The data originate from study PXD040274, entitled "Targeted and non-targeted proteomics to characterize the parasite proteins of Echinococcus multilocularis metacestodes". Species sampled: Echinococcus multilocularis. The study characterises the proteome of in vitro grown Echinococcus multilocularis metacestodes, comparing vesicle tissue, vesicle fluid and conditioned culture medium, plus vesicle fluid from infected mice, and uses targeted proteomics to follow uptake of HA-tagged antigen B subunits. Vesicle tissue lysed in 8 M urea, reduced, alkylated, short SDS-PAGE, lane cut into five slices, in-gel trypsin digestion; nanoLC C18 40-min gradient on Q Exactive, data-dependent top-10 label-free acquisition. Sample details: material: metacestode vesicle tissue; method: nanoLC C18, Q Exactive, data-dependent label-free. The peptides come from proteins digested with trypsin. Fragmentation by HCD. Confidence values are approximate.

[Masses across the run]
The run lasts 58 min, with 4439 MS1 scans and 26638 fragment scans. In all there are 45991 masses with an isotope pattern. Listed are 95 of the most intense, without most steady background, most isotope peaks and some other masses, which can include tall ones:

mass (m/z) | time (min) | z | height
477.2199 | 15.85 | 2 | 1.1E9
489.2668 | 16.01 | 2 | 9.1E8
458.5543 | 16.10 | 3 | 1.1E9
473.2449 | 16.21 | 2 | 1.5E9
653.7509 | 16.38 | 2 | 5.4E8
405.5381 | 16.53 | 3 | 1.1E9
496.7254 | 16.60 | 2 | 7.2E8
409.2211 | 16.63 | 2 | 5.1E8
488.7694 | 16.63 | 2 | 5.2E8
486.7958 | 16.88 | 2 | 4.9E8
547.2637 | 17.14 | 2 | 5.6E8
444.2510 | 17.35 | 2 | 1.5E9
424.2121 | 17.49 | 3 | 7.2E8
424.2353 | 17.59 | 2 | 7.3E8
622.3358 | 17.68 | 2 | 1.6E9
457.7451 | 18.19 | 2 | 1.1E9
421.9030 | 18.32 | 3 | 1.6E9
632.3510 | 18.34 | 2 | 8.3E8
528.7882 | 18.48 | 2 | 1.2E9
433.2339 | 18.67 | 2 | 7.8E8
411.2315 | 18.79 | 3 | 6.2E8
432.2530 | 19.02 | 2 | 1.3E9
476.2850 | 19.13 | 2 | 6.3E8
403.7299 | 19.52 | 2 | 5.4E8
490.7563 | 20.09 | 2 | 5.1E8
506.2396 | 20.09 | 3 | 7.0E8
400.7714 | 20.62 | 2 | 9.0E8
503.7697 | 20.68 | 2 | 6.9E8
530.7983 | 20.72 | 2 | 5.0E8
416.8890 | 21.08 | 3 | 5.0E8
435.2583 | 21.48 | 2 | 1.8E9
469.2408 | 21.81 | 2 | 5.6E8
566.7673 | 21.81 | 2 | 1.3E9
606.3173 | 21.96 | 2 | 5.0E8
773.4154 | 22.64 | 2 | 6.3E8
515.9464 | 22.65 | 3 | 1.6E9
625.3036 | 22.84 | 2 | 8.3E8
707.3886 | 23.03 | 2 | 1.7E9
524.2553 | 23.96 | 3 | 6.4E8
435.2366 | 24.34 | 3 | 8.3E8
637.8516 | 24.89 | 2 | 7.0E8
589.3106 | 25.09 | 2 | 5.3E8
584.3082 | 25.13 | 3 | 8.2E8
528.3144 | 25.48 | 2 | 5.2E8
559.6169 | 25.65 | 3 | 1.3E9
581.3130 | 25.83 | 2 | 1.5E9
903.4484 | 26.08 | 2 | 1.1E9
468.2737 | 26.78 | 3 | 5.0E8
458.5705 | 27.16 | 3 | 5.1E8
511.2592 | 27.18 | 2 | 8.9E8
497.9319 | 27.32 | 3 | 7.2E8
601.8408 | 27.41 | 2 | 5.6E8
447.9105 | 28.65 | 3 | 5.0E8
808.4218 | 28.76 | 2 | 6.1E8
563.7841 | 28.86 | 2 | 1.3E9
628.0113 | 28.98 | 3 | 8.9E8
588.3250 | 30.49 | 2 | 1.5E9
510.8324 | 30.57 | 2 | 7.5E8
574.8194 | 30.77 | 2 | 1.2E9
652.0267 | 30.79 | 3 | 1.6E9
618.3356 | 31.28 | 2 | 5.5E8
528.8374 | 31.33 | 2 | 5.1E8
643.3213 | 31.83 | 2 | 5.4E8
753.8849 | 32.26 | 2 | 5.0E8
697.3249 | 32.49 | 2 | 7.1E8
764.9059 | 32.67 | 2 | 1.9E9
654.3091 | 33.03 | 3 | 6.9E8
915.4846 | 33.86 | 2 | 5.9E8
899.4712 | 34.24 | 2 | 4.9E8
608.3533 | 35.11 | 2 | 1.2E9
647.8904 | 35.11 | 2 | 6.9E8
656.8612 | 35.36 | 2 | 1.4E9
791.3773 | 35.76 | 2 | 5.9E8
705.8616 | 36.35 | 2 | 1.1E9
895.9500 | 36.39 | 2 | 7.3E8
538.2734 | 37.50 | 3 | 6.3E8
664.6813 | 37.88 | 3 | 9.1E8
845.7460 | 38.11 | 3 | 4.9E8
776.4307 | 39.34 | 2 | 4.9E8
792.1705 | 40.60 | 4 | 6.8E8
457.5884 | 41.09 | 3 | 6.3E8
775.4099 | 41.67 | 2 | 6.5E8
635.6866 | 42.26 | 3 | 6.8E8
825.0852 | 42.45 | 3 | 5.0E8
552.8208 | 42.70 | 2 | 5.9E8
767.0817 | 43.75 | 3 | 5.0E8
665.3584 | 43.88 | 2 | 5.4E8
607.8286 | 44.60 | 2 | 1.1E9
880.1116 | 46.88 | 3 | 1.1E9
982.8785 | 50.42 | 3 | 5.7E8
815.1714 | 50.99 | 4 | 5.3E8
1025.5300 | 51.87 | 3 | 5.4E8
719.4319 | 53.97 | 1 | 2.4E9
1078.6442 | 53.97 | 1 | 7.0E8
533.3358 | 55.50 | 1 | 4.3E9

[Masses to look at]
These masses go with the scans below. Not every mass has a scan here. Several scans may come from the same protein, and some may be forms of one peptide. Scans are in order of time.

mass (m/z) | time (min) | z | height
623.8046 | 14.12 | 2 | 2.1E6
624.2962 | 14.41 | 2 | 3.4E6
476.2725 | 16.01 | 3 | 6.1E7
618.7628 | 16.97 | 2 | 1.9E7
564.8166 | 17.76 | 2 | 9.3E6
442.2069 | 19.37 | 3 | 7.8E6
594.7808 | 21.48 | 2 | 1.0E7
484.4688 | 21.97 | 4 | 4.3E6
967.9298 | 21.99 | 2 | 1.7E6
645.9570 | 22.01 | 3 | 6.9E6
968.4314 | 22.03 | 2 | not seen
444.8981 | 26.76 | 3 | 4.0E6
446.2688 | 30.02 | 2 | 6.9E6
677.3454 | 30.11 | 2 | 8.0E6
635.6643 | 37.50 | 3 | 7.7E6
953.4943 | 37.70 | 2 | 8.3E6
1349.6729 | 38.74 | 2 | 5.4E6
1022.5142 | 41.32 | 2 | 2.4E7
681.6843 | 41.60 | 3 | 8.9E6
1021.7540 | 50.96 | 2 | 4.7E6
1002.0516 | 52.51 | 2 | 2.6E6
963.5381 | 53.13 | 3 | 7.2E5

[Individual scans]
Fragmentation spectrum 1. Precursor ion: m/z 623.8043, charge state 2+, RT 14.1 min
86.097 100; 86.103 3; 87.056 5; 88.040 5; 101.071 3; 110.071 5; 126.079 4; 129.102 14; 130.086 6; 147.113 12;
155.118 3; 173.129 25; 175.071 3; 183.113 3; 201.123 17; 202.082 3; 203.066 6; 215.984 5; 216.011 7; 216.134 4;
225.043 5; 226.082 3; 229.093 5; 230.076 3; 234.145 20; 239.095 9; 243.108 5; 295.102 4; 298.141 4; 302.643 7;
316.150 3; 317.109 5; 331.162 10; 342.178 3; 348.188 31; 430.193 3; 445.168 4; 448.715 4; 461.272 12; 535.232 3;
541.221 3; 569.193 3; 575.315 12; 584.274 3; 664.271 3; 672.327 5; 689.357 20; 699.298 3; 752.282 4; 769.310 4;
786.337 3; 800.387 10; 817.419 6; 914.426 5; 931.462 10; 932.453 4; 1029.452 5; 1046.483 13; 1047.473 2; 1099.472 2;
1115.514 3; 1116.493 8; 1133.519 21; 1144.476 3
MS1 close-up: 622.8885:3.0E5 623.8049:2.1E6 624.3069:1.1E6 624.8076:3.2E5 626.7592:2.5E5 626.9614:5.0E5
What it could be: {"ISDNQNNINSK": "99%"}
Source protein: Cop9 signalosome complex subunit 7b (EmuJ_000240900, A0A087W225)
Explained peaks:
| m/z | ion |
|---|---|
| 86.10 | imm. L/I |
| 87.06 | imm. N |
| 88.04 | imm. D |
| 101.07 | imm. Q |
| 129.10 | y1-H2O |
| 130.09 | y1-NH3 |
| 147.11 | y1 |
| 173.13 | a2 |
| 175.07 | int. SD-CO |
| 183.11 | b2-H2O |
| 201.12 | b2 |
| 202.08 | int. NS |
| 203.07 | int. SD |
| 216.13 | y2-H2O |
| 229.09 | int. NN |
| 230.08 | int. DN |
| 234.15 | y2 |
| 243.11 | int. NQ |
| 298.14 | b3-H2O |
| 316.15 | b3 |
| 317.11 | int. SDN |
| 331.16 | y3-NH3 |
| 342.18 | int. NNI |
| 348.19 | y3 |
| 430.19 | b4 |
| 445.17 | int. SDNQ |
| 461.27 | y4 |
| 541.22 | b5-NH3 |
| 575.32 | y5 |
| 672.33 | y6-NH3 |
| 689.36 | y6 |
| 769.31 | b7-NH3 |
| 786.34 | b7 |
| 800.39 | y7-NH3 |
| 817.42 | y7 |
| 914.43 | y8-NH3 |
| 931.46 | y8 |
| 1029.45 | y9-NH3 |
| 1046.48 | y9 |
| 1115.51 | y10-H2O |
| 1116.49 | y10-NH3 |
| 1133.52 | y10 |

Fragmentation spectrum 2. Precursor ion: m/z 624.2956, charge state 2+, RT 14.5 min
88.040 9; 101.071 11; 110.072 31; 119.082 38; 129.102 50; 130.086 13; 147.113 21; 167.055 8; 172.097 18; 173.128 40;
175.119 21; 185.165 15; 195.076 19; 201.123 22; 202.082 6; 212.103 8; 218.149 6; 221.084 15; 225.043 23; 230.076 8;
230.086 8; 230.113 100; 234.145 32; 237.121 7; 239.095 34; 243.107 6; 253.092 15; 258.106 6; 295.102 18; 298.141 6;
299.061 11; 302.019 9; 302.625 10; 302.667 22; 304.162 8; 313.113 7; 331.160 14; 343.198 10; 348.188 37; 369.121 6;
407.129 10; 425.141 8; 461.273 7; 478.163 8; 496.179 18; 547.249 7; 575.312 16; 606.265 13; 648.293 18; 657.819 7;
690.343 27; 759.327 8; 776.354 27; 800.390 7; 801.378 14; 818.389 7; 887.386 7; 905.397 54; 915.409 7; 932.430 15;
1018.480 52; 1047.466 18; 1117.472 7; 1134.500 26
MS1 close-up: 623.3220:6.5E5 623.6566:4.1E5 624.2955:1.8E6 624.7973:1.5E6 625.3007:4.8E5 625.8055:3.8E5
Compared with scan 1, this peptide measures about 0.98 Da heavier. The peaks in common include that scan's b2, y1, y2, y3, y4 and y5. Moved by the same mass: that scan's y6 to 690.34, y7 to 818.39, y8 to 932.43, y9 to 1047.47, y10 to 1134.50.
What it could be: {"ISDNQN(deam)NINSK": "95%"}
Source protein: Cop9 signalosome complex subunit 7b (EmuJ_000240900, A0A087W225)
Explained peaks:
| m/z | ion |
|---|---|
| 88.04 | imm. D |
| 101.07 | imm. Q |
| 129.10 | y1-H2O |
| 130.09 | y1-NH3 |
| 147.11 | y1 |
| 173.13 | a2 |
| 201.12 | b2 |
| 234.15 | y2 |
| 298.14 | b3-H2O |
| 331.16 | y3-NH3 |
| 348.19 | y3 |
| 461.27 | y4 |
| 575.31 | y5 |
| 690.34 | y6 |
| 800.39 | y7-H2O |
| 801.38 | y7-NH3 |
| 818.39 | y7 |
| 915.41 | y8-NH3 |
| 932.43 | y8 |
| 1047.47 | y9 |
| 1117.47 | y10-NH3 |
| 1134.50 | y10 |

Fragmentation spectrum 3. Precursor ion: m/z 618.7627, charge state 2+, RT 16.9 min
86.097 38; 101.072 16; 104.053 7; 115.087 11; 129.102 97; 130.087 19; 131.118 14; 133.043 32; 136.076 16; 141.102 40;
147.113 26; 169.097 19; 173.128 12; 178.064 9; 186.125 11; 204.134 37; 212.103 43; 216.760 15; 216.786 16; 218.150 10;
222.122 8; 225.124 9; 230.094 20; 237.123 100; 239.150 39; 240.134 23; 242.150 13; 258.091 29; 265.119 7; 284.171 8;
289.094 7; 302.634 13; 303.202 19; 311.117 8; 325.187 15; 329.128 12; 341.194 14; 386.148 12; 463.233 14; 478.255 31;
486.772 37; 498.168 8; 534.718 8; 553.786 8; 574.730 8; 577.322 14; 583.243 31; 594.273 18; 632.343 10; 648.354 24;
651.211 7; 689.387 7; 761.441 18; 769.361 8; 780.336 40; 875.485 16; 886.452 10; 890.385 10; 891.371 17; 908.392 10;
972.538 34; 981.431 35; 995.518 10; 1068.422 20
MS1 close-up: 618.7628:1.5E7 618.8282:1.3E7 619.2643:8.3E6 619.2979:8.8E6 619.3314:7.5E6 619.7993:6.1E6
What it could be: {"APC(cam)QGEMC(cam)VGK": "99%"}
Source protein: Uncharacterized protein (EmuJ_000127000, A0A087VZ45)
Explained peaks:
| m/z | ion |
|---|---|
| 101.07 | imm. Q |
| 104.05 | imm. M |
| 129.10 | y1-H2O |
| 130.09 | y1-NH3 |
| 133.04 | imm. C(cam) |
| 141.10 | a2 |
| 147.11 | y1 |
| 169.10 | b2 |
| 186.13 | y2-H2O |
| 204.13 | y2 |
| 303.20 | y3 |
| 311.12 | b3-H2O |
| 329.13 | b3 |
| 386.15 | int. PC(cam)Q |
| 463.23 | y4 |
| 534.72 | y9^2 |
| 574.73 | y10-NH3^2 |
| 583.24 | y10^2 |
| 594.27 | y5 |
| 780.34 | y7 |
| 890.39 | y8-H2O |
| 891.37 | y8-NH3 |
| 908.39 | y8 |
| 1068.42 | y9 |
Probably mixed in: TYPNLAVHGHK/2 at m/z 618.83, with b2 265.12, y2 284.17, y3 341.19, y4 478.26, y5 577.32, y6 648.35, y7 761.44, y8 875.49, y9 972.54

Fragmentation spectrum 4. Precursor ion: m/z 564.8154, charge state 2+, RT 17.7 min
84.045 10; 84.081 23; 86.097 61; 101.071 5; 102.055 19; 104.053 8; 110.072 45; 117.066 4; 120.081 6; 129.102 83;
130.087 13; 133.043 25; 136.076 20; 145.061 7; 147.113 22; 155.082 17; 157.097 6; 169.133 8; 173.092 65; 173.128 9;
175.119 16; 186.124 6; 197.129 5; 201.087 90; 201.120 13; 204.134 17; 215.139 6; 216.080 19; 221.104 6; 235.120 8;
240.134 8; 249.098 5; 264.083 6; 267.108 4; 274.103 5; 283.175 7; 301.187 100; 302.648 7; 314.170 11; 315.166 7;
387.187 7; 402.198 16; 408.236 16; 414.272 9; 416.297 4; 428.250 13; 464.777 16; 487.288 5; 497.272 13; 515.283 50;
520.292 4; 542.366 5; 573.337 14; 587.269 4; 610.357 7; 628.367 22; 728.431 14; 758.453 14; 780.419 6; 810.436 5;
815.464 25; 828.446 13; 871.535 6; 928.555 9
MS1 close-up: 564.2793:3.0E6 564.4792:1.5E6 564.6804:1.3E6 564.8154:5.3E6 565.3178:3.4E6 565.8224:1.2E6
What it could be: {"AELSGEKIPGK": "99%"}
Source protein: Uncharacterized protein (EmuJ_000127000, A0A087VZ45)
Explained peaks:
| m/z | ion |
|---|---|
| 84.05 | imm. E-H2O |
| 84.08 | imm. K-NH3 |
| 86.10 | imm. L/I |
| 102.06 | imm. E |
| 117.07 | int. SG-CO |
| 129.10 | y1-H2O |
| 130.09 | y1-NH3 |
| 145.06 | int. SG |
| 147.11 | y1 |
| 155.08 | int. PG |
| 173.09 | a2 |
| 186.12 | y2-H2O |
| 201.09 | b2 |
| 204.13 | y2 |
| 274.10 | int. SGE |
| 283.18 | y3-H2O |
| 301.19 | y3 |
| 314.17 | b3 |
| 315.17 | int. GEK |
| 387.19 | int. ELSG |
| 402.20 | int. SGEK |
| 408.24 | y8^2 |
| 414.27 | y4 |
| 428.25 | int. GEKI |
| 464.78 | y9^2 |
| 520.29 | y10-H2O^2 |
| 542.37 | y5 |
| 587.27 | b6 |
| 728.43 | y7 |
| 810.44 | b8-H2O |
| 815.46 | y8 |
| 828.45 | b8 |
| 928.56 | y9 |

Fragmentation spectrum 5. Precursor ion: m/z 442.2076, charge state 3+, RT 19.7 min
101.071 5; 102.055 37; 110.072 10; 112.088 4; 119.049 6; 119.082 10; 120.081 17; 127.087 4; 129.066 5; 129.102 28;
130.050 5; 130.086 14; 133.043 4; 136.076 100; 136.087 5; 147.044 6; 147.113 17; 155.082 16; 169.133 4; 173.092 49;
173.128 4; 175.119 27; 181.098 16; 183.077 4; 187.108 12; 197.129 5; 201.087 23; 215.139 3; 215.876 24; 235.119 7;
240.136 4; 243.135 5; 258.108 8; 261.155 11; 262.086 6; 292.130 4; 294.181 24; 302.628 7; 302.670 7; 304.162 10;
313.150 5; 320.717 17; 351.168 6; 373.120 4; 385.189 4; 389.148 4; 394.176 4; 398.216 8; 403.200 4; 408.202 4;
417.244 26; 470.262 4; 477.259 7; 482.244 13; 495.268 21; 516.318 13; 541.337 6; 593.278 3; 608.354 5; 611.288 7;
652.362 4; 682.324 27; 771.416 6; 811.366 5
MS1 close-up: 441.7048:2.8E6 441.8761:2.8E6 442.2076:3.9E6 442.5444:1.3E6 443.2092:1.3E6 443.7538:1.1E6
What it could be: {"YQTC(cam)YLPHGGK via the M+1 peak": "85%"}
Source protein: Uncharacterized protein (EmuJ_000127000, A0A087VZ45)
Explained peaks:
| m/z | ion |
|---|---|
| 101.07 | imm. Q |
| 110.07 | imm. H |
| 129.10 | y1-H2O |
| 130.09 | y1-NH3 |
| 133.04 | imm. C(cam) |
| 136.08 | imm. Y |
| 147.11 | y1 |
| 187.11 | y2-NH3 |
| 261.16 | y3 |
| 292.13 | b2 |
| 398.22 | y4 |
| 495.27 | y5 |
| 608.35 | y6 |
| 771.42 | y7 |

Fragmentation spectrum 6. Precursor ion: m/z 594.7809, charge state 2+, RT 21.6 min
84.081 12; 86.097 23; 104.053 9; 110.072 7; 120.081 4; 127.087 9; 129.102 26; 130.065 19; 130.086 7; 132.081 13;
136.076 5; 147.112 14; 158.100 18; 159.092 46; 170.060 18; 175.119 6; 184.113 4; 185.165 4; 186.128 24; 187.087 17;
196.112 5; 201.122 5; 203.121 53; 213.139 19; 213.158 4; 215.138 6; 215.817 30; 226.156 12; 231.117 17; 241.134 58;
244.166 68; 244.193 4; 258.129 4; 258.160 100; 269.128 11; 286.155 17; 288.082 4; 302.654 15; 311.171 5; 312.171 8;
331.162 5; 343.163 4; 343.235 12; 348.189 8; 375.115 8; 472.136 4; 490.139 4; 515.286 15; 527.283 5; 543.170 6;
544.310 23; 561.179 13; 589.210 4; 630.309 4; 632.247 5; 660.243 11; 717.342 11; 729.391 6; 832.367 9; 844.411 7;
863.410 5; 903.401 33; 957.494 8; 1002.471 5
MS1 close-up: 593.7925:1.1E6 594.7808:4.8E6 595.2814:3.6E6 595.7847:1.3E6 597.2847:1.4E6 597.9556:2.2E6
What it could be: {"WVADSDGDVPK": "99%"}
Source protein: Uncharacterized protein (EmuJ_000127000, A0A087VZ45)
Explained peaks:
| m/z | ion |
|---|---|
| 84.08 | imm. K-NH3 |
| 129.10 | y1-H2O |
| 130.09 | y1-NH3 |
| 147.11 | y1 |
| 159.09 | imm. W |
| 226.16 | y2-H2O |
| 244.17 | y2 |
| 258.16 | a2 |
| 286.16 | b2 |
| 288.08 | int. DGD |
| 343.24 | y3 |
| 375.12 | int. DSDG |
| 515.29 | y5 |
| 630.31 | y6 |
| 717.34 | y7 |
| 832.37 | y8 |
| 903.40 | y9 |
| 1002.47 | y10 |
Probably mixed in: MVLDNAPVNSK/2 at m/z 594.31, with b2 231.12, y3 348.19, y5 544.31, y7 729.39, y8 844.41, y9 957.49

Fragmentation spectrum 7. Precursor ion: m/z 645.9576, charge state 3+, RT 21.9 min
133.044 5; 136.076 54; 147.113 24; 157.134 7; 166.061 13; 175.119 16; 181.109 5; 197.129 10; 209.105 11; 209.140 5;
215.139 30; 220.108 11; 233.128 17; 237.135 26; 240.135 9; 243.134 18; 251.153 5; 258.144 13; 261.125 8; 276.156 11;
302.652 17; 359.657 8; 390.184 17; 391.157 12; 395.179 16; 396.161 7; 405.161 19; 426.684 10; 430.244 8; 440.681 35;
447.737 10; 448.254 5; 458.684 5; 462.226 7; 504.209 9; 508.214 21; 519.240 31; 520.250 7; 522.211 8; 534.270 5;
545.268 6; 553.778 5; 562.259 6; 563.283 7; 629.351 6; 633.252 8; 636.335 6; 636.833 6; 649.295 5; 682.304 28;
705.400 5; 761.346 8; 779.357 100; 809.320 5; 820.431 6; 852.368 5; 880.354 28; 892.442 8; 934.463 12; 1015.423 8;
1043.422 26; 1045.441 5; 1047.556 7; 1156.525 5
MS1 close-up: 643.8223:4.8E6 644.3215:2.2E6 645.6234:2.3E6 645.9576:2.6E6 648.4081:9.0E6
What it could be: {"VHMGHSC(cam)AYIPYGGEEK via the M+1 peak": "99%"}
Source protein: Uncharacterized protein (EmuJ_000127000, A0A087VZ45)
Explained peaks:
| m/z | ion |
|---|---|
| 133.04 | imm. C(cam) |
| 136.08 | imm. Y |
| 147.11 | y1 |
| 209.14 | a2 |
| 233.13 | int. PY-CO |
| 237.14 | b2 |
| 258.14 | y2-H2O |
| 261.13 | int. PY |
| 276.16 | y2 |
| 390.18 | y7^2 |
| 396.16 | b7-H2O^2 |
| 405.16 | b7^2 |
| 440.68 | b8^2 |
| 462.23 | y4 |
| 504.21 | int. PYGGE |
| 519.24 | y5 |
| 522.21 | b9^2 |
| 562.26 | b5 |
| 633.25 | int. PYGGEE |
| 649.30 | b6 |
| 682.30 | y6 |
| 761.35 | y7-H2O |
| 779.36 | y7 |
| 809.32 | b7 |
| 880.35 | b8 |
| 892.44 | y8 |
| 1015.42 | a9 |
| 1043.42 | b9 |

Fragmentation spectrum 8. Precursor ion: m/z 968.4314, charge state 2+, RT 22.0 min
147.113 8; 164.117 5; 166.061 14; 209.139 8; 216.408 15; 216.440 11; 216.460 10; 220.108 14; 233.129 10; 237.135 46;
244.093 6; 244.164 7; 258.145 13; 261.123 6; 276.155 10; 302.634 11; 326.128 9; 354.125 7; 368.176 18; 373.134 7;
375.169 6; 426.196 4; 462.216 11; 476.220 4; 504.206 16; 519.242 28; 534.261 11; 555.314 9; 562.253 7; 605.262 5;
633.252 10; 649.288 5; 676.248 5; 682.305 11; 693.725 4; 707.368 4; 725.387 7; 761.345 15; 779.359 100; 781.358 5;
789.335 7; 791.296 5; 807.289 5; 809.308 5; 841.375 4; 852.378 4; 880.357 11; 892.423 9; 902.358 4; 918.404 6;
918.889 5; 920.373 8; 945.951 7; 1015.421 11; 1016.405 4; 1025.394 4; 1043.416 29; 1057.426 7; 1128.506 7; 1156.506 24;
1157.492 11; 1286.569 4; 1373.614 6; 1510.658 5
What it could be: {"VHMGHSC(cam)AYIPYGGEEK via the M+1 peak": "99%"}
Source protein: Uncharacterized protein (EmuJ_000127000, A0A087VZ45)
Explained peaks:
| m/z | ion |
|---|---|
| 147.11 | y1 |
| 209.14 | a2 |
| 233.13 | int. PY-CO |
| 237.14 | b2 |
| 244.09 | int. GGE |
| 258.15 | y2-H2O |
| 261.12 | int. PY |
| 276.16 | y2 |
| 326.13 | int. HMG |
| 368.18 | b3 |
| 373.13 | int. GGEE |
| 375.17 | int. PYGG |
| 462.22 | y4 |
| 504.21 | int. PYGGE |
| 519.24 | y5 |
| 534.26 | a5 |
| 562.25 | b5 |
| 633.25 | int. PYGGEE |
| 649.29 | b6 |
| 682.31 | y6 |
| 761.35 | y7-H2O |
| 779.36 | y7 |
| 791.30 | b7-H2O |
| 809.31 | b7 |
| 880.36 | b8 |
| 918.40 | y16^2 |
| 1015.42 | a9 |
| 1025.39 | b9-H2O |
| 1043.42 | b9 |
| 1128.51 | a10 |
| 1156.51 | b10 |
| 1286.57 | y11 |
| 1373.61 | y12 |
| 1510.66 | y13 |

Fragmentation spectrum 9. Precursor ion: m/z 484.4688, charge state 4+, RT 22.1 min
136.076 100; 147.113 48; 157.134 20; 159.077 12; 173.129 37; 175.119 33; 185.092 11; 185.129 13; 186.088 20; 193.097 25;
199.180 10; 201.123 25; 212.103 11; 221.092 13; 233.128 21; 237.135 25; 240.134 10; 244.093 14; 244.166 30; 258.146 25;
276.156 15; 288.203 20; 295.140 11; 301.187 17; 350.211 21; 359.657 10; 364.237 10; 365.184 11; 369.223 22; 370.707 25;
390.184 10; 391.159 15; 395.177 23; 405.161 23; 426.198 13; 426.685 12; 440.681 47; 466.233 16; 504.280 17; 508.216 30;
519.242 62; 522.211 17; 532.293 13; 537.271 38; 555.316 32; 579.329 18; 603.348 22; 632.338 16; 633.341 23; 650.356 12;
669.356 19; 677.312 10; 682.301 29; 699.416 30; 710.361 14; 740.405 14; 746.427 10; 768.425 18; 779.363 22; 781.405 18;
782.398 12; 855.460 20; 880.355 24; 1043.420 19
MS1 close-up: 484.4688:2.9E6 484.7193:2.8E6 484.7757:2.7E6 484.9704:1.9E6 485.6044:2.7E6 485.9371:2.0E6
What it could be: {"VHMGHSC(cam)AYIPYGGEEK": "99%"}
Source protein: Uncharacterized protein (EmuJ_000127000, A0A087VZ45)
Explained peaks:
| m/z | ion |
|---|---|
| 136.08 | imm. Y |
| 147.11 | y1 |
| 237.14 | b2 |
| 244.09 | int. GGE |
| 258.15 | y2-H2O |
| 276.16 | y2 |
| 390.18 | y7^2 |
| 405.16 | b7^2 |
| 440.68 | b8^2 |
| 519.24 | y5 |
| 522.21 | b9^2 |
| 537.27 | int. YIPY |
| 682.30 | y6 |
| 779.36 | y7 |
| 880.36 | b8 |
| 1043.42 | b9 |

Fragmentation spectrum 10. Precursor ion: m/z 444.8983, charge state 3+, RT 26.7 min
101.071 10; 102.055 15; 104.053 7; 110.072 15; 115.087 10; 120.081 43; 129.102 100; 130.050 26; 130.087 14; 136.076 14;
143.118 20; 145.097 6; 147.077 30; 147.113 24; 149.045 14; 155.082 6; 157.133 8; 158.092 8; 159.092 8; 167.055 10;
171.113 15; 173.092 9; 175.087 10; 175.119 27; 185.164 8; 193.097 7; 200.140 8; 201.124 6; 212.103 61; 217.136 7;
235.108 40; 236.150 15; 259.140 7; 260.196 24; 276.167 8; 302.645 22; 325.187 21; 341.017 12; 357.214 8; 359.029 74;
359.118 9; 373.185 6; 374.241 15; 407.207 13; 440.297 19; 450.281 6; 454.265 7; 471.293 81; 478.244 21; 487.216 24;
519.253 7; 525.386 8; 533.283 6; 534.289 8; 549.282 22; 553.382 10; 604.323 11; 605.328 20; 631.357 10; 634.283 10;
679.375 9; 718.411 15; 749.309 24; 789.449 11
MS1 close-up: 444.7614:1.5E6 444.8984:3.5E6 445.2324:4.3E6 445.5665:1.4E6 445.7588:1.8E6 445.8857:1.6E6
What it could be: {"DFKQDDLPNLK": "99%"}
Source protein: Cop9 signalosome complex subunit 7b (EmuJ_000240900, A0A087W225)
Explained peaks:
| m/z | ion |
|---|---|
| 101.07 | imm. Q |
| 120.08 | imm. F |
| 129.10 | y1-H2O |
| 130.09 | y1-NH3 |
| 147.11 | y1 |
| 235.11 | a2 |
| 236.15 | y4^2 |
| 260.20 | y2 |
| 325.19 | int. LPN |
| 357.21 | y3-NH3 |
| 359.12 | int. QDD |
| 373.19 | b3-H2O |
| 374.24 | y3 |
| 454.27 | y4-NH3 |
| 471.29 | y4 |
| 487.22 | int. KQDD |
| 519.25 | b4 |
| 634.28 | b5 |
| 749.31 | b6 |

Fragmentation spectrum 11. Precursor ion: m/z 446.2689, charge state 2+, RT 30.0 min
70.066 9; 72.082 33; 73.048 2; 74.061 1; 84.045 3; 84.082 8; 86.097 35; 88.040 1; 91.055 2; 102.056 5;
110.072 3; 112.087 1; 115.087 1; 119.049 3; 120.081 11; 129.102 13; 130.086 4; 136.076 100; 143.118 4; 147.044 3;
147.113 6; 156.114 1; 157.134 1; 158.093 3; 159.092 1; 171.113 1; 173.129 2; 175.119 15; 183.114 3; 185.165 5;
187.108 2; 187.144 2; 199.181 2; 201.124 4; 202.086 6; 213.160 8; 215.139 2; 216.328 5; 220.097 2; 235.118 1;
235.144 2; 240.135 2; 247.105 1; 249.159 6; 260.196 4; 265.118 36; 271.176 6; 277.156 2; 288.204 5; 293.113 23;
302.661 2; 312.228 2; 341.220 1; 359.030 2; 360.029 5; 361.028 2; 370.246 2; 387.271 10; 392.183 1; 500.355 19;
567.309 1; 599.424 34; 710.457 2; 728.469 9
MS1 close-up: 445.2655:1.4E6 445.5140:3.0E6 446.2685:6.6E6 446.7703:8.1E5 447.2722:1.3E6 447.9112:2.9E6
What it could be: {"YEVLVLR": "99%"}
Source protein: Uncharacterized protein (EmuJ_000127000, A0A087VZ45)
Explained peaks:
| m/z | ion |
|---|---|
| 72.08 | imm. V |
| 84.05 | imm. E-H2O |
| 86.10 | imm. L/I |
| 102.06 | imm. E |
| 112.09 | imm. R-NH3 |
| 136.08 | imm. Y |
| 158.09 | y1-NH3 |
| 175.12 | y1 |
| 185.17 | int. VL-CO |
| 213.16 | int. VL |
| 265.12 | a2 |
| 271.18 | y2-NH3 |
| 288.20 | y2 |
| 293.11 | b2 |
| 312.23 | int. VLV |
| 370.25 | y3-NH3 |
| 387.27 | y3 |
| 392.18 | b3 |
| 500.36 | y4 |
| 599.42 | y5 |
| 710.46 | y6-H2O |
| 728.47 | y6 |

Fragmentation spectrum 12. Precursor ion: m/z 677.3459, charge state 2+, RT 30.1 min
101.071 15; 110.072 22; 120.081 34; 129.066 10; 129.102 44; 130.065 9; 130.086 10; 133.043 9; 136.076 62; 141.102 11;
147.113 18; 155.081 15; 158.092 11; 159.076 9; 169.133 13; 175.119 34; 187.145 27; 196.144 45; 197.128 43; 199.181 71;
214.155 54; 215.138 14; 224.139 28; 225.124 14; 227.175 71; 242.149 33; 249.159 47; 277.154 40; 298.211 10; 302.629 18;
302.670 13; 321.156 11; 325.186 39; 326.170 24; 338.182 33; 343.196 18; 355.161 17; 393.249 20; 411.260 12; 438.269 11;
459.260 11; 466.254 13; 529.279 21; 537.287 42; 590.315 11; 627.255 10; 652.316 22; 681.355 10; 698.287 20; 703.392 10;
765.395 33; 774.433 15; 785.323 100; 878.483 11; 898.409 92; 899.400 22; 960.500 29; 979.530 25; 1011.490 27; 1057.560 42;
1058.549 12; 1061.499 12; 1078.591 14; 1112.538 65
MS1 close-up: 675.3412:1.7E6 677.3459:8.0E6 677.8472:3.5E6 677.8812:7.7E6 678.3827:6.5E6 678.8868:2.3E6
What it could be: {"QLTIISAC(cam)EYR": "99%"}
Source protein: Cop9 signalosome complex subunit 7b (EmuJ_000240900, A0A087W225)
Explained peaks:
| m/z | ion |
|---|---|
| 101.07 | a1 |
| 133.04 | imm. C(cam) |
| 136.08 | imm. Y |
| 158.09 | y1-NH3 |
| 159.08 | int. SA |
| 175.12 | y1 |
| 187.15 | int. LT-CO |
| 197.13 | int. LT-H2O |
| 199.18 | int. II-CO |
| 214.16 | a2 |
| 215.14 | int. LT |
| 224.14 | b2-H2O |
| 225.12 | b2-NH3 |
| 227.18 | int. II |
| 242.15 | b2 |
| 321.16 | y2-NH3 |
| 325.19 | b3-H2O |
| 326.17 | b3-NH3 |
| 338.18 | y2 |
| 343.20 | b3 |
| 438.27 | b4-H2O |
| 627.26 | y4 |
| 698.29 | y5 |
| 785.32 | y6 |
| 898.41 | y7 |
| 1011.49 | y8 |
| 1112.54 | y9 |
Probably mixed in: YLVTIIDAPGHR/2 at m/z 677.88, with b2 277.15, y4 466.25, y5 537.29, y6 652.32, y7 765.40, y8 878.48, y9 979.53, y10 1078.59

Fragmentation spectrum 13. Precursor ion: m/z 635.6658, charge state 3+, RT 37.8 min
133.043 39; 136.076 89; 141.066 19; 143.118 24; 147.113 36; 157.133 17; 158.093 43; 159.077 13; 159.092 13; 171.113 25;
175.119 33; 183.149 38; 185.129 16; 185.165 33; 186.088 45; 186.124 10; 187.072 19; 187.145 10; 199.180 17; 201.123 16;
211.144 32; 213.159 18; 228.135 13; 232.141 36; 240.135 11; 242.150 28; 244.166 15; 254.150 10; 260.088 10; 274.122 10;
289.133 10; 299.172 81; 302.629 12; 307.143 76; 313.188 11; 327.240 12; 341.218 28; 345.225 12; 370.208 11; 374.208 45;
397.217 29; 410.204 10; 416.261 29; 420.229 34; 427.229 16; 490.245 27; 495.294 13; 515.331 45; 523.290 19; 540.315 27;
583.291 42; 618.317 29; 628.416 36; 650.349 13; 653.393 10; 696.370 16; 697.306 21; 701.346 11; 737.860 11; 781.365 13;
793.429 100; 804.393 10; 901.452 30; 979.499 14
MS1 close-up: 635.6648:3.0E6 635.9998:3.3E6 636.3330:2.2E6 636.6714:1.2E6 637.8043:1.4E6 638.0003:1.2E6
What it could be: {"NAIIAGIASDGEPLYIC(cam)K": "99%"}
Source protein: Uncharacterized protein (EmuJ_000127000, A0A087VZ45)
Explained peaks:
| m/z | ion |
|---|---|
| 133.04 | imm. C(cam) |
| 136.08 | imm. Y |
| 141.07 | int. AS-H2O |
| 143.12 | int. GI-CO |
| 147.11 | y1 |
| 157.13 | int. AI-CO |
| 158.09 | a2 |
| 159.08 | int. AS |
| 171.11 | int. GI |
| 183.15 | int. PL-CO |
| 185.13 | int. AI |
| 186.09 | b2 |
| 187.07 | int. GE |
| 211.14 | int. PL |
| 242.15 | int. IAG |
| 260.09 | int. SDG |
| 274.12 | int. IC(cam) |
| 289.13 | y2-H2O |
| 299.17 | b3 |
| 307.14 | y2 |
| 313.19 | int. AGIA |
| 374.21 | int. PLY |
| 397.22 | y6^2 |
| 420.23 | y3 |
| 490.25 | y8^2 |
| 523.29 | b6-NH3 |
| 540.32 | b6 |
| 583.29 | y4 |
| 653.39 | b7 |
| 696.37 | y5 |
| 793.43 | y6 |
| 979.50 | y8 |
Probably mixed in: DGKADTISC(cam)DTLLVAIGR/3 at m/z 635.66, with y1 175.12, y2 232.14, y3 345.23, y4 416.26, y5 515.33, y6 628.42, b7 701.35

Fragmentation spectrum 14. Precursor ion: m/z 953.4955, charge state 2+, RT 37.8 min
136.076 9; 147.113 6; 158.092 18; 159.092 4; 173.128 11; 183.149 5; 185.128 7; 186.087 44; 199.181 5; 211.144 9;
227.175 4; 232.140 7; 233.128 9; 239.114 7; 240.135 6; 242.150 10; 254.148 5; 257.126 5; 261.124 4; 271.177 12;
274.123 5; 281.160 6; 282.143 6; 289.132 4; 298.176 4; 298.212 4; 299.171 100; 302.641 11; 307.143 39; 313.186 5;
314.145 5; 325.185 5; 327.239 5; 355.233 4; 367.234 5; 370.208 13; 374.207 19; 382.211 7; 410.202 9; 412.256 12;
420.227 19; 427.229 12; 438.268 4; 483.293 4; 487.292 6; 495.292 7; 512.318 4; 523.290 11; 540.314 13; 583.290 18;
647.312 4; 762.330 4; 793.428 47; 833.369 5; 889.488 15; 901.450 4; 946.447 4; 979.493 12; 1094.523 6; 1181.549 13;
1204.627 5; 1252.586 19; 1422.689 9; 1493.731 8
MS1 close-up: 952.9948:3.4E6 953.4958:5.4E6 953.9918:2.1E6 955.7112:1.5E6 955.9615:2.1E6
What it could be: {"NAIIAGIASDGEPLYIC(cam)K via the M+1 peak": "99%"}
Source protein: Uncharacterized protein (EmuJ_000127000, A0A087VZ45)
Explained peaks:
| m/z | ion |
|---|---|
| 136.08 | imm. Y |
| 147.11 | y1 |
| 158.09 | a2 |
| 183.15 | int. PL-CO |
| 185.13 | int. AI |
| 186.09 | b2 |
| 199.18 | int. II-CO |
| 211.14 | int. PL |
| 227.18 | int. II |
| 242.15 | int. IAG |
| 271.18 | a3 |
| 274.12 | int. IC(cam) |
| 281.16 | b3-H2O |
| 282.14 | b3-NH3 |
| 289.13 | y2-H2O |
| 298.21 | int. AII |
| 299.17 | b3 |
| 307.14 | y2 |
| 313.19 | int. AGIA |
| 355.23 | int. IIAG |
| 374.21 | int. PLY |
| 412.26 | b4 |
| 420.23 | y3 |
| 483.29 | b5 |
| 487.29 | int. PLYI |
| 512.32 | a6 |
| 523.29 | b6-NH3 |
| 540.31 | b6 |
| 583.29 | y4 |
| 793.43 | y6 |
| 979.49 | y8 |
| 1094.52 | y9 |
| 1181.55 | y10 |
| 1252.59 | y11 |
| 1422.69 | y13 |
| 1493.73 | y14 |

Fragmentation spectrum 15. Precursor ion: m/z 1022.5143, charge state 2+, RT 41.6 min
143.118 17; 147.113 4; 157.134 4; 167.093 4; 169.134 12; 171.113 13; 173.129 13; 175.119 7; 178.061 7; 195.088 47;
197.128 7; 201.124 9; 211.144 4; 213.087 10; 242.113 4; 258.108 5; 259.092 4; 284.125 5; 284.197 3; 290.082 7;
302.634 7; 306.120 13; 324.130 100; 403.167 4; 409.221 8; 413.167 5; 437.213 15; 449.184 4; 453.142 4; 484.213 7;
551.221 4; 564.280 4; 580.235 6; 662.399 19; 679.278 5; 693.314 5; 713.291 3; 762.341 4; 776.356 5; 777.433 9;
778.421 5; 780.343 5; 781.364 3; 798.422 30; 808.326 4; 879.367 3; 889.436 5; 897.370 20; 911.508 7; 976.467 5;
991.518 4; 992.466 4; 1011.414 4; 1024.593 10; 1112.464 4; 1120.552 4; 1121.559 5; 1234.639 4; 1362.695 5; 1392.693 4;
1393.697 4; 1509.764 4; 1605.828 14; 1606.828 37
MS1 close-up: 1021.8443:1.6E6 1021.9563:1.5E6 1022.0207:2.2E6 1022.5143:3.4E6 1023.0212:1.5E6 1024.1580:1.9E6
What it could be: {"GHEIPFGALEVDDGIFVAR via the M+2 peak": "80%"}
Source protein: Uncharacterized protein (EmuJ_000127000, A0A087VZ45), if the peptide is right
Explained peaks:
| m/z | ion |
|---|---|
| 167.09 | a2 |
| 175.12 | y1 |
| 195.09 | b2 |
| 306.12 | b3-H2O |
| 324.13 | b3 |
| 409.22 | a4 |
| 437.21 | b4 |
| 662.40 | y6 |
| 777.43 | y7 |
| 991.52 | y9 |
| 1120.55 | y10 |
| 1121.56 | y10 M+1 |
| 1605.83 | y15 |
| 1606.83 | y15 M+1 |

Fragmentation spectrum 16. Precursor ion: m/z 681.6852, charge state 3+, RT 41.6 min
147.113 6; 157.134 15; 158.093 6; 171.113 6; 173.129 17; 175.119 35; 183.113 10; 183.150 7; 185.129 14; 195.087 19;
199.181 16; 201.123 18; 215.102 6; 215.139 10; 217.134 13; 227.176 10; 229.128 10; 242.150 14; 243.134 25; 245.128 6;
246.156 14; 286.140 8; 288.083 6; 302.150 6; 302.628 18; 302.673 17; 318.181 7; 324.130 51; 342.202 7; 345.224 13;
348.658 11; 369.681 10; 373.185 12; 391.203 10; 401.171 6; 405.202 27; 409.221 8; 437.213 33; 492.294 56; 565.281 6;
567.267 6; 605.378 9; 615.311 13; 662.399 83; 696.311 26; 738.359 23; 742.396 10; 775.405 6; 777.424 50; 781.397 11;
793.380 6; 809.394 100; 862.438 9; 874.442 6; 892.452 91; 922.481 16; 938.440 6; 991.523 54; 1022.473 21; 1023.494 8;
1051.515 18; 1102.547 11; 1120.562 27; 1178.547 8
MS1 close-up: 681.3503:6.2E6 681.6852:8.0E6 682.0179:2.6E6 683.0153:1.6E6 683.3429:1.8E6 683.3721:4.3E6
What it could be: {"GHEIPFGALEVDDGIFVAR via the M+1 peak": "99%"}
Source protein: Uncharacterized protein (EmuJ_000127000, A0A087VZ45)
Explained peaks:
| m/z | ion |
|---|---|
| 157.13 | int. AL-CO |
| 158.09 | y1-NH3 |
| 171.11 | int. GI |
| 175.12 | y1 |
| 185.13 | int. AL |
| 195.09 | b2 |
| 215.10 | int. VD |
| 215.14 | int. EI-CO |
| 217.13 | int. PF-CO |
| 229.13 | y2-NH3 |
| 242.15 | int. GAL |
| 243.13 | int. EI |
| 245.13 | int. PF |
| 246.16 | y2 |
| 286.14 | int. DGI |
| 288.08 | int. DDG |
| 302.15 | int. PFG |
| 318.18 | int. GIF |
| 324.13 | b3 |
| 342.20 | int. LEV |
| 345.22 | y3 |
| 369.68 | b7^2 |
| 373.19 | int. PFGA |
| 405.20 | b8^2 |
| 409.22 | a4 |
| 437.21 | b4 |
| 492.29 | y4 |
| 605.38 | y5 |
| 615.31 | int. PFGALE |
| 662.40 | y6 |
| 738.36 | b7 |
| 777.42 | y7 |
| 781.40 | a8 |
| 809.39 | b8 |
| 874.44 | y8-H2O |
| 892.45 | y8 |
| 922.48 | b9 |
| 991.52 | y9 |
| 1051.52 | b10 |
| 1102.55 | y10-H2O |
| 1120.56 | y10 |

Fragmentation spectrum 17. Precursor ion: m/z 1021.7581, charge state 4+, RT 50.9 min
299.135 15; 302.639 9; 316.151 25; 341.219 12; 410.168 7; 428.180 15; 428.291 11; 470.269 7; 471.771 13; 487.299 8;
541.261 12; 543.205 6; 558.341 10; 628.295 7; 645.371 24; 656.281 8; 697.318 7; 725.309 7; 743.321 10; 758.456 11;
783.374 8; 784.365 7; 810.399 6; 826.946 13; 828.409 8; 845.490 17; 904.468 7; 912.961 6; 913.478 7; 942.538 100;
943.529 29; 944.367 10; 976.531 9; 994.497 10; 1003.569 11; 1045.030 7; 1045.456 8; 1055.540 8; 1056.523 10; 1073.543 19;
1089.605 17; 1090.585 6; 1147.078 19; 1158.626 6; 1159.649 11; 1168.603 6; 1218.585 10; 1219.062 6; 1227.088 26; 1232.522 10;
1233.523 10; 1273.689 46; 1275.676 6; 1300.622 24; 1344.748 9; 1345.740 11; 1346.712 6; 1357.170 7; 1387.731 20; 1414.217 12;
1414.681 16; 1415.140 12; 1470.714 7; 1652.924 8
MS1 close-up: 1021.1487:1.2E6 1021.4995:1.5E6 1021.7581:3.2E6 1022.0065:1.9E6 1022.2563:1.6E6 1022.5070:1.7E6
What it could be: {"SLDPNSELSSLLNLFC(cam)FGTYGDHKNPSFPSLSAAQLR via the M+1 peak": "90%", "SLDPNSELSSLLN(deam)LFC(cam)FGTYGDHKNPSFPSLSAAQLR": "10%"}
Deamidation and a 13C precursor both add about 1 Da.
Source protein: Cop9 signalosome complex subunit 7b (EmuJ_000240900, A0A087W225)
Explained peaks (first sequence):
| m/z | ion |
|---|---|
| 299.14 | int. PNS |
| 316.15 | b3 |
| 341.22 | int. LLN |
| 428.18 | int. PNSE |
| 470.27 | y4-NH3 |
| 471.77 | y9^2 |
| 487.30 | y4 |
| 541.26 | int. PNSEL |
| 558.34 | y5 |
| 628.30 | int. PNSELS |
| 645.37 | y6 |
| 725.31 | b7-H2O |
| 743.32 | b7 |
| 758.46 | y7 |
| 826.95 | y15^2 |
| 845.49 | y8 |
| 904.47 | y17-NH3^2 |
| 912.96 | y17^2 |
| 942.54 | y9 |
| 994.50 | y18^2 |
| 1045.03 | y19^2 |
| 1073.54 | y20^2 |
| 1089.61 | y10 |
| 1147.08 | y21^2 |
| 1158.63 | y11-H2O |
| 1218.59 | y22-NH3^2 |
| 1227.09 | y22^2 |
| 1273.69 | y12 |
| 1300.62 | y23^2 |
| 1357.17 | y24^2 |
| 1387.73 | y13 |
| 1470.71 | y26^2 |

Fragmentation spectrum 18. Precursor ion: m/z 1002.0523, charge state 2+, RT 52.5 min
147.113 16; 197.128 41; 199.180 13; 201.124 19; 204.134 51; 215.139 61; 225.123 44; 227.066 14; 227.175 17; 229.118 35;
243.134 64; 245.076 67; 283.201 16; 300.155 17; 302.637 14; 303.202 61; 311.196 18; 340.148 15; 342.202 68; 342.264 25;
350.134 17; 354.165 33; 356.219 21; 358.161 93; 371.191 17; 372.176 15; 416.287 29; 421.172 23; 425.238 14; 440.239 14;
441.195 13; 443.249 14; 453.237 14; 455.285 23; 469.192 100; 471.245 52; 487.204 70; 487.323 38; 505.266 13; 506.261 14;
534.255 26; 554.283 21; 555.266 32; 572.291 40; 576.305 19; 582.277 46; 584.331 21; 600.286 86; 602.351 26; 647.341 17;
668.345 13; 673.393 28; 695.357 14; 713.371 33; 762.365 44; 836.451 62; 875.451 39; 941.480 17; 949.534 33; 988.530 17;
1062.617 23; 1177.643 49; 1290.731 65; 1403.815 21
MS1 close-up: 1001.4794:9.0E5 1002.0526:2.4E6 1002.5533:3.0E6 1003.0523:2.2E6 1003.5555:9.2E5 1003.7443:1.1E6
What it could be: {"ELEDLIIDLIYADAIVGK": "99%"}
Source protein: Cop9 signalosome complex subunit 7b (EmuJ_000240900, A0A087W225)
Explained peaks:
| m/z | ion |
|---|---|
| 147.11 | y1 |
| 199.18 | int. LI-CO |
| 201.12 | int. DL-CO |
| 204.13 | y2 |
| 215.14 | a2 |
| 225.12 | b2-H2O |
| 227.07 | int. ED-H2O |
| 227.18 | int. LI |
| 229.12 | int. DL |
| 243.13 | b2 |
| 245.08 | int. ED |
| 300.16 | int. DAI |
| 303.20 | y3 |
| 340.15 | int. LED-H2O |
| 342.20 | int. DLI |
| 350.13 | int. YAD |
| 354.17 | b3-H2O |
| 358.16 | int. LED |
| 371.19 | int. ADAI |
| 372.18 | b3 |
| 416.29 | y4 |
| 421.17 | int. YADA |
| 455.29 | int. DLII |
| 469.19 | b4-H2O |
| 471.25 | int. LEDL |
| 487.20 | b4 |
| 487.32 | y5 |
| 505.27 | int. DLIY |
| 572.29 | a5 |
| 582.28 | b5-H2O |
| 600.29 | b5 |
| 602.35 | y6 |
| 673.39 | y7 |
| 695.36 | b6-H2O |
| 713.37 | b6 |
| 836.45 | y8 |
| 941.48 | b8 |
| 949.53 | y9 |
| 1062.62 | y10 |
| 1177.64 | y11 |
| 1290.73 | y12 |
| 1403.82 | y13 |

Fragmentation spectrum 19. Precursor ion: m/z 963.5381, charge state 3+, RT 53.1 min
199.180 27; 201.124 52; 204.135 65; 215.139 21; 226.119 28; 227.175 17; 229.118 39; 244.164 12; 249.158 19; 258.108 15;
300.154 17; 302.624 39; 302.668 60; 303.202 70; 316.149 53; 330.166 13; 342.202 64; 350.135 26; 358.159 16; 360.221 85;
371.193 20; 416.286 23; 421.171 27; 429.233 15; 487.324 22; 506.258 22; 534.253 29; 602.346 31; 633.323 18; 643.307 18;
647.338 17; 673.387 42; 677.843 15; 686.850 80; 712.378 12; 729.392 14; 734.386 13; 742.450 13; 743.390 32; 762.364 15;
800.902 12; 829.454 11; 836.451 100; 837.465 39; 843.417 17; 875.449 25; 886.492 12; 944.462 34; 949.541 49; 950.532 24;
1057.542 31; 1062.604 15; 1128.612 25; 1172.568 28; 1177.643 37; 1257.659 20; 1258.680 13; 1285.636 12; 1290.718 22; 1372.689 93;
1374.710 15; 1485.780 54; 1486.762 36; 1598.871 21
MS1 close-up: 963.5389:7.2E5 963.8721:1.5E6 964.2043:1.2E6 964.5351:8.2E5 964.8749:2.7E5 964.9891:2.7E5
Compared with scan 18, this peptide measures about 885.50 Da heavier. Shared peaks include that scan's y5, y6, y7, y8, y9, y10, y11 and y12. Shifted by that mass: scan 18's b2 to 1128.61 (b10 here), b3 to 1257.66 (b11 here), b4 to 1372.69 (b12 here), b5 to 1485.78 (b13 here), b6 to 1598.87 (b14 here).
What it could be: {"SLDLTSLRELEDLIIDLIYADAIVGK": "99%"}
Source protein: Cop9 signalosome complex subunit 7b (EmuJ_000240900, A0A087W225)
Explained peaks:
| m/z | ion |
|---|---|
| 199.18 | int. LI-CO |
| 201.12 | b2 |
| 204.14 | y2 |
| 215.14 | int. LT |
| 227.18 | int. LI |
| 229.12 | int. LD |
| 244.16 | y5^2 |
| 258.11 | int. ADA |
| 300.15 | int. DAI |
| 303.20 | y3 |
| 316.15 | b3 |
| 330.17 | int. DLT |
| 342.20 | int. LDL |
| 350.14 | int. YAD |
| 358.16 | int. LED |
| 371.19 | int. ADAI |
| 416.29 | y4 |
| 421.17 | int. YADA |
| 429.23 | b4 |
| 487.32 | y5 |
| 602.35 | y6 |
| 673.39 | y7 |
| 677.84 | b12-H2O^2 |
| 686.85 | b12^2 |
| 712.38 | b7-H2O |
| 734.39 | b13-H2O^2 |
| 743.39 | b13^2 |
| 836.45 | y8 |
| 886.49 | b8 |
| 949.54 | y9 |
| 1062.60 | y10 |
| 1128.61 | b10 |
| 1177.64 | y11 |
| 1257.66 | b11 |
| 1290.72 | y12 |
| 1372.69 | b12 |
| 1485.78 | b13 |
| 1598.87 | b14 |

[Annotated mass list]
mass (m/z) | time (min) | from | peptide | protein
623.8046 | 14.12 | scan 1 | ISDNQNNINSK | Cop9 signalosome complex subunit 7b (A0A087W225)
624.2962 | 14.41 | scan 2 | ISDNQN(deam)NINSK | Cop9 signalosome complex subunit 7b (A0A087W225)
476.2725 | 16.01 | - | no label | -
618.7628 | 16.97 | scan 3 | APC(cam)QGEMC(cam)VGK | Uncharacterized protein (A0A087VZ45)
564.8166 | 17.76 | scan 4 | AELSGEKIPGK | Uncharacterized protein (A0A087VZ45)
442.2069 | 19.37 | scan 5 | YQTC(cam)YLPHGGK via the M+1 peak | Uncharacterized protein (A0A087VZ45)
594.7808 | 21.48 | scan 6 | WVADSDGDVPK | Uncharacterized protein (A0A087VZ45)
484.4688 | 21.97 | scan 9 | VHMGHSC(cam)AYIPYGGEEK | Uncharacterized protein (A0A087VZ45)
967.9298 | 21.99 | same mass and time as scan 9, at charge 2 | VHMGHSC(cam)AYIPYGGEEK | Uncharacterized protein (A0A087VZ45)
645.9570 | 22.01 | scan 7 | VHMGHSC(cam)AYIPYGGEEK via the M+1 peak | Uncharacterized protein (A0A087VZ45)
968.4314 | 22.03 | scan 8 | VHMGHSC(cam)AYIPYGGEEK via the M+1 peak | Uncharacterized protein (A0A087VZ45)
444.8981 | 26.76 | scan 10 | DFKQDDLPNLK | Cop9 signalosome complex subunit 7b (A0A087W225)
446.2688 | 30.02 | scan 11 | YEVLVLR | Uncharacterized protein (A0A087VZ45)
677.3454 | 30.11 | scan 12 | QLTIISAC(cam)EYR | Cop9 signalosome complex subunit 7b (A0A087W225)
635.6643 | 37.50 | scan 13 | NAIIAGIASDGEPLYIC(cam)K | Uncharacterized protein (A0A087VZ45)
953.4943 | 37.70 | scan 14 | NAIIAGIASDGEPLYIC(cam)K via the M+1 peak | Uncharacterized protein (A0A087VZ45)
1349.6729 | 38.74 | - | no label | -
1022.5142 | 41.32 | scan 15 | GHEIPFGALEVDDGIFVAR via the M+2 peak (uncertain) | Uncharacterized protein (A0A087VZ45), if the peptide is right
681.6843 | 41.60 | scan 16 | GHEIPFGALEVDDGIFVAR via the M+1 peak | Uncharacterized protein (A0A087VZ45)
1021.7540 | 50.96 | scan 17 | SLDPNSELSSLLNLFC(cam)FGTYGDHKNPSFPSLSAAQLR via the M+1 peak | Cop9 signalosome complex subunit 7b (A0A087W225)
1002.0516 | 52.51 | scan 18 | ELEDLIIDLIYADAIVGK | Cop9 signalosome complex subunit 7b (A0A087W225)
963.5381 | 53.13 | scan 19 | SLDLTSLRELEDLIIDLIYADAIVGK | Cop9 signalosome complex subunit 7b (A0A087W225)

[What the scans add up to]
- Scans 1, 2, 10, 12, 17, 18 and 19: 6 peptides of Cop9 signalosome complex subunit 7b (EmuJ_000240900, A0A087W225). These scans cover residues 34-70, 74-84, 95-120, 137-147 and 185-195 of its 258 residues.
- Scans 3, 4, 5, 6, 7, 8, 9, 11, 13, 14 and 16: 8 peptides of Uncharacterized protein (EmuJ_000127000, A0A087VZ45). These scans cover residues 3-32, 37-47, 71-127 and 132-138 of its 139 residues. Scan 15 may belong here too.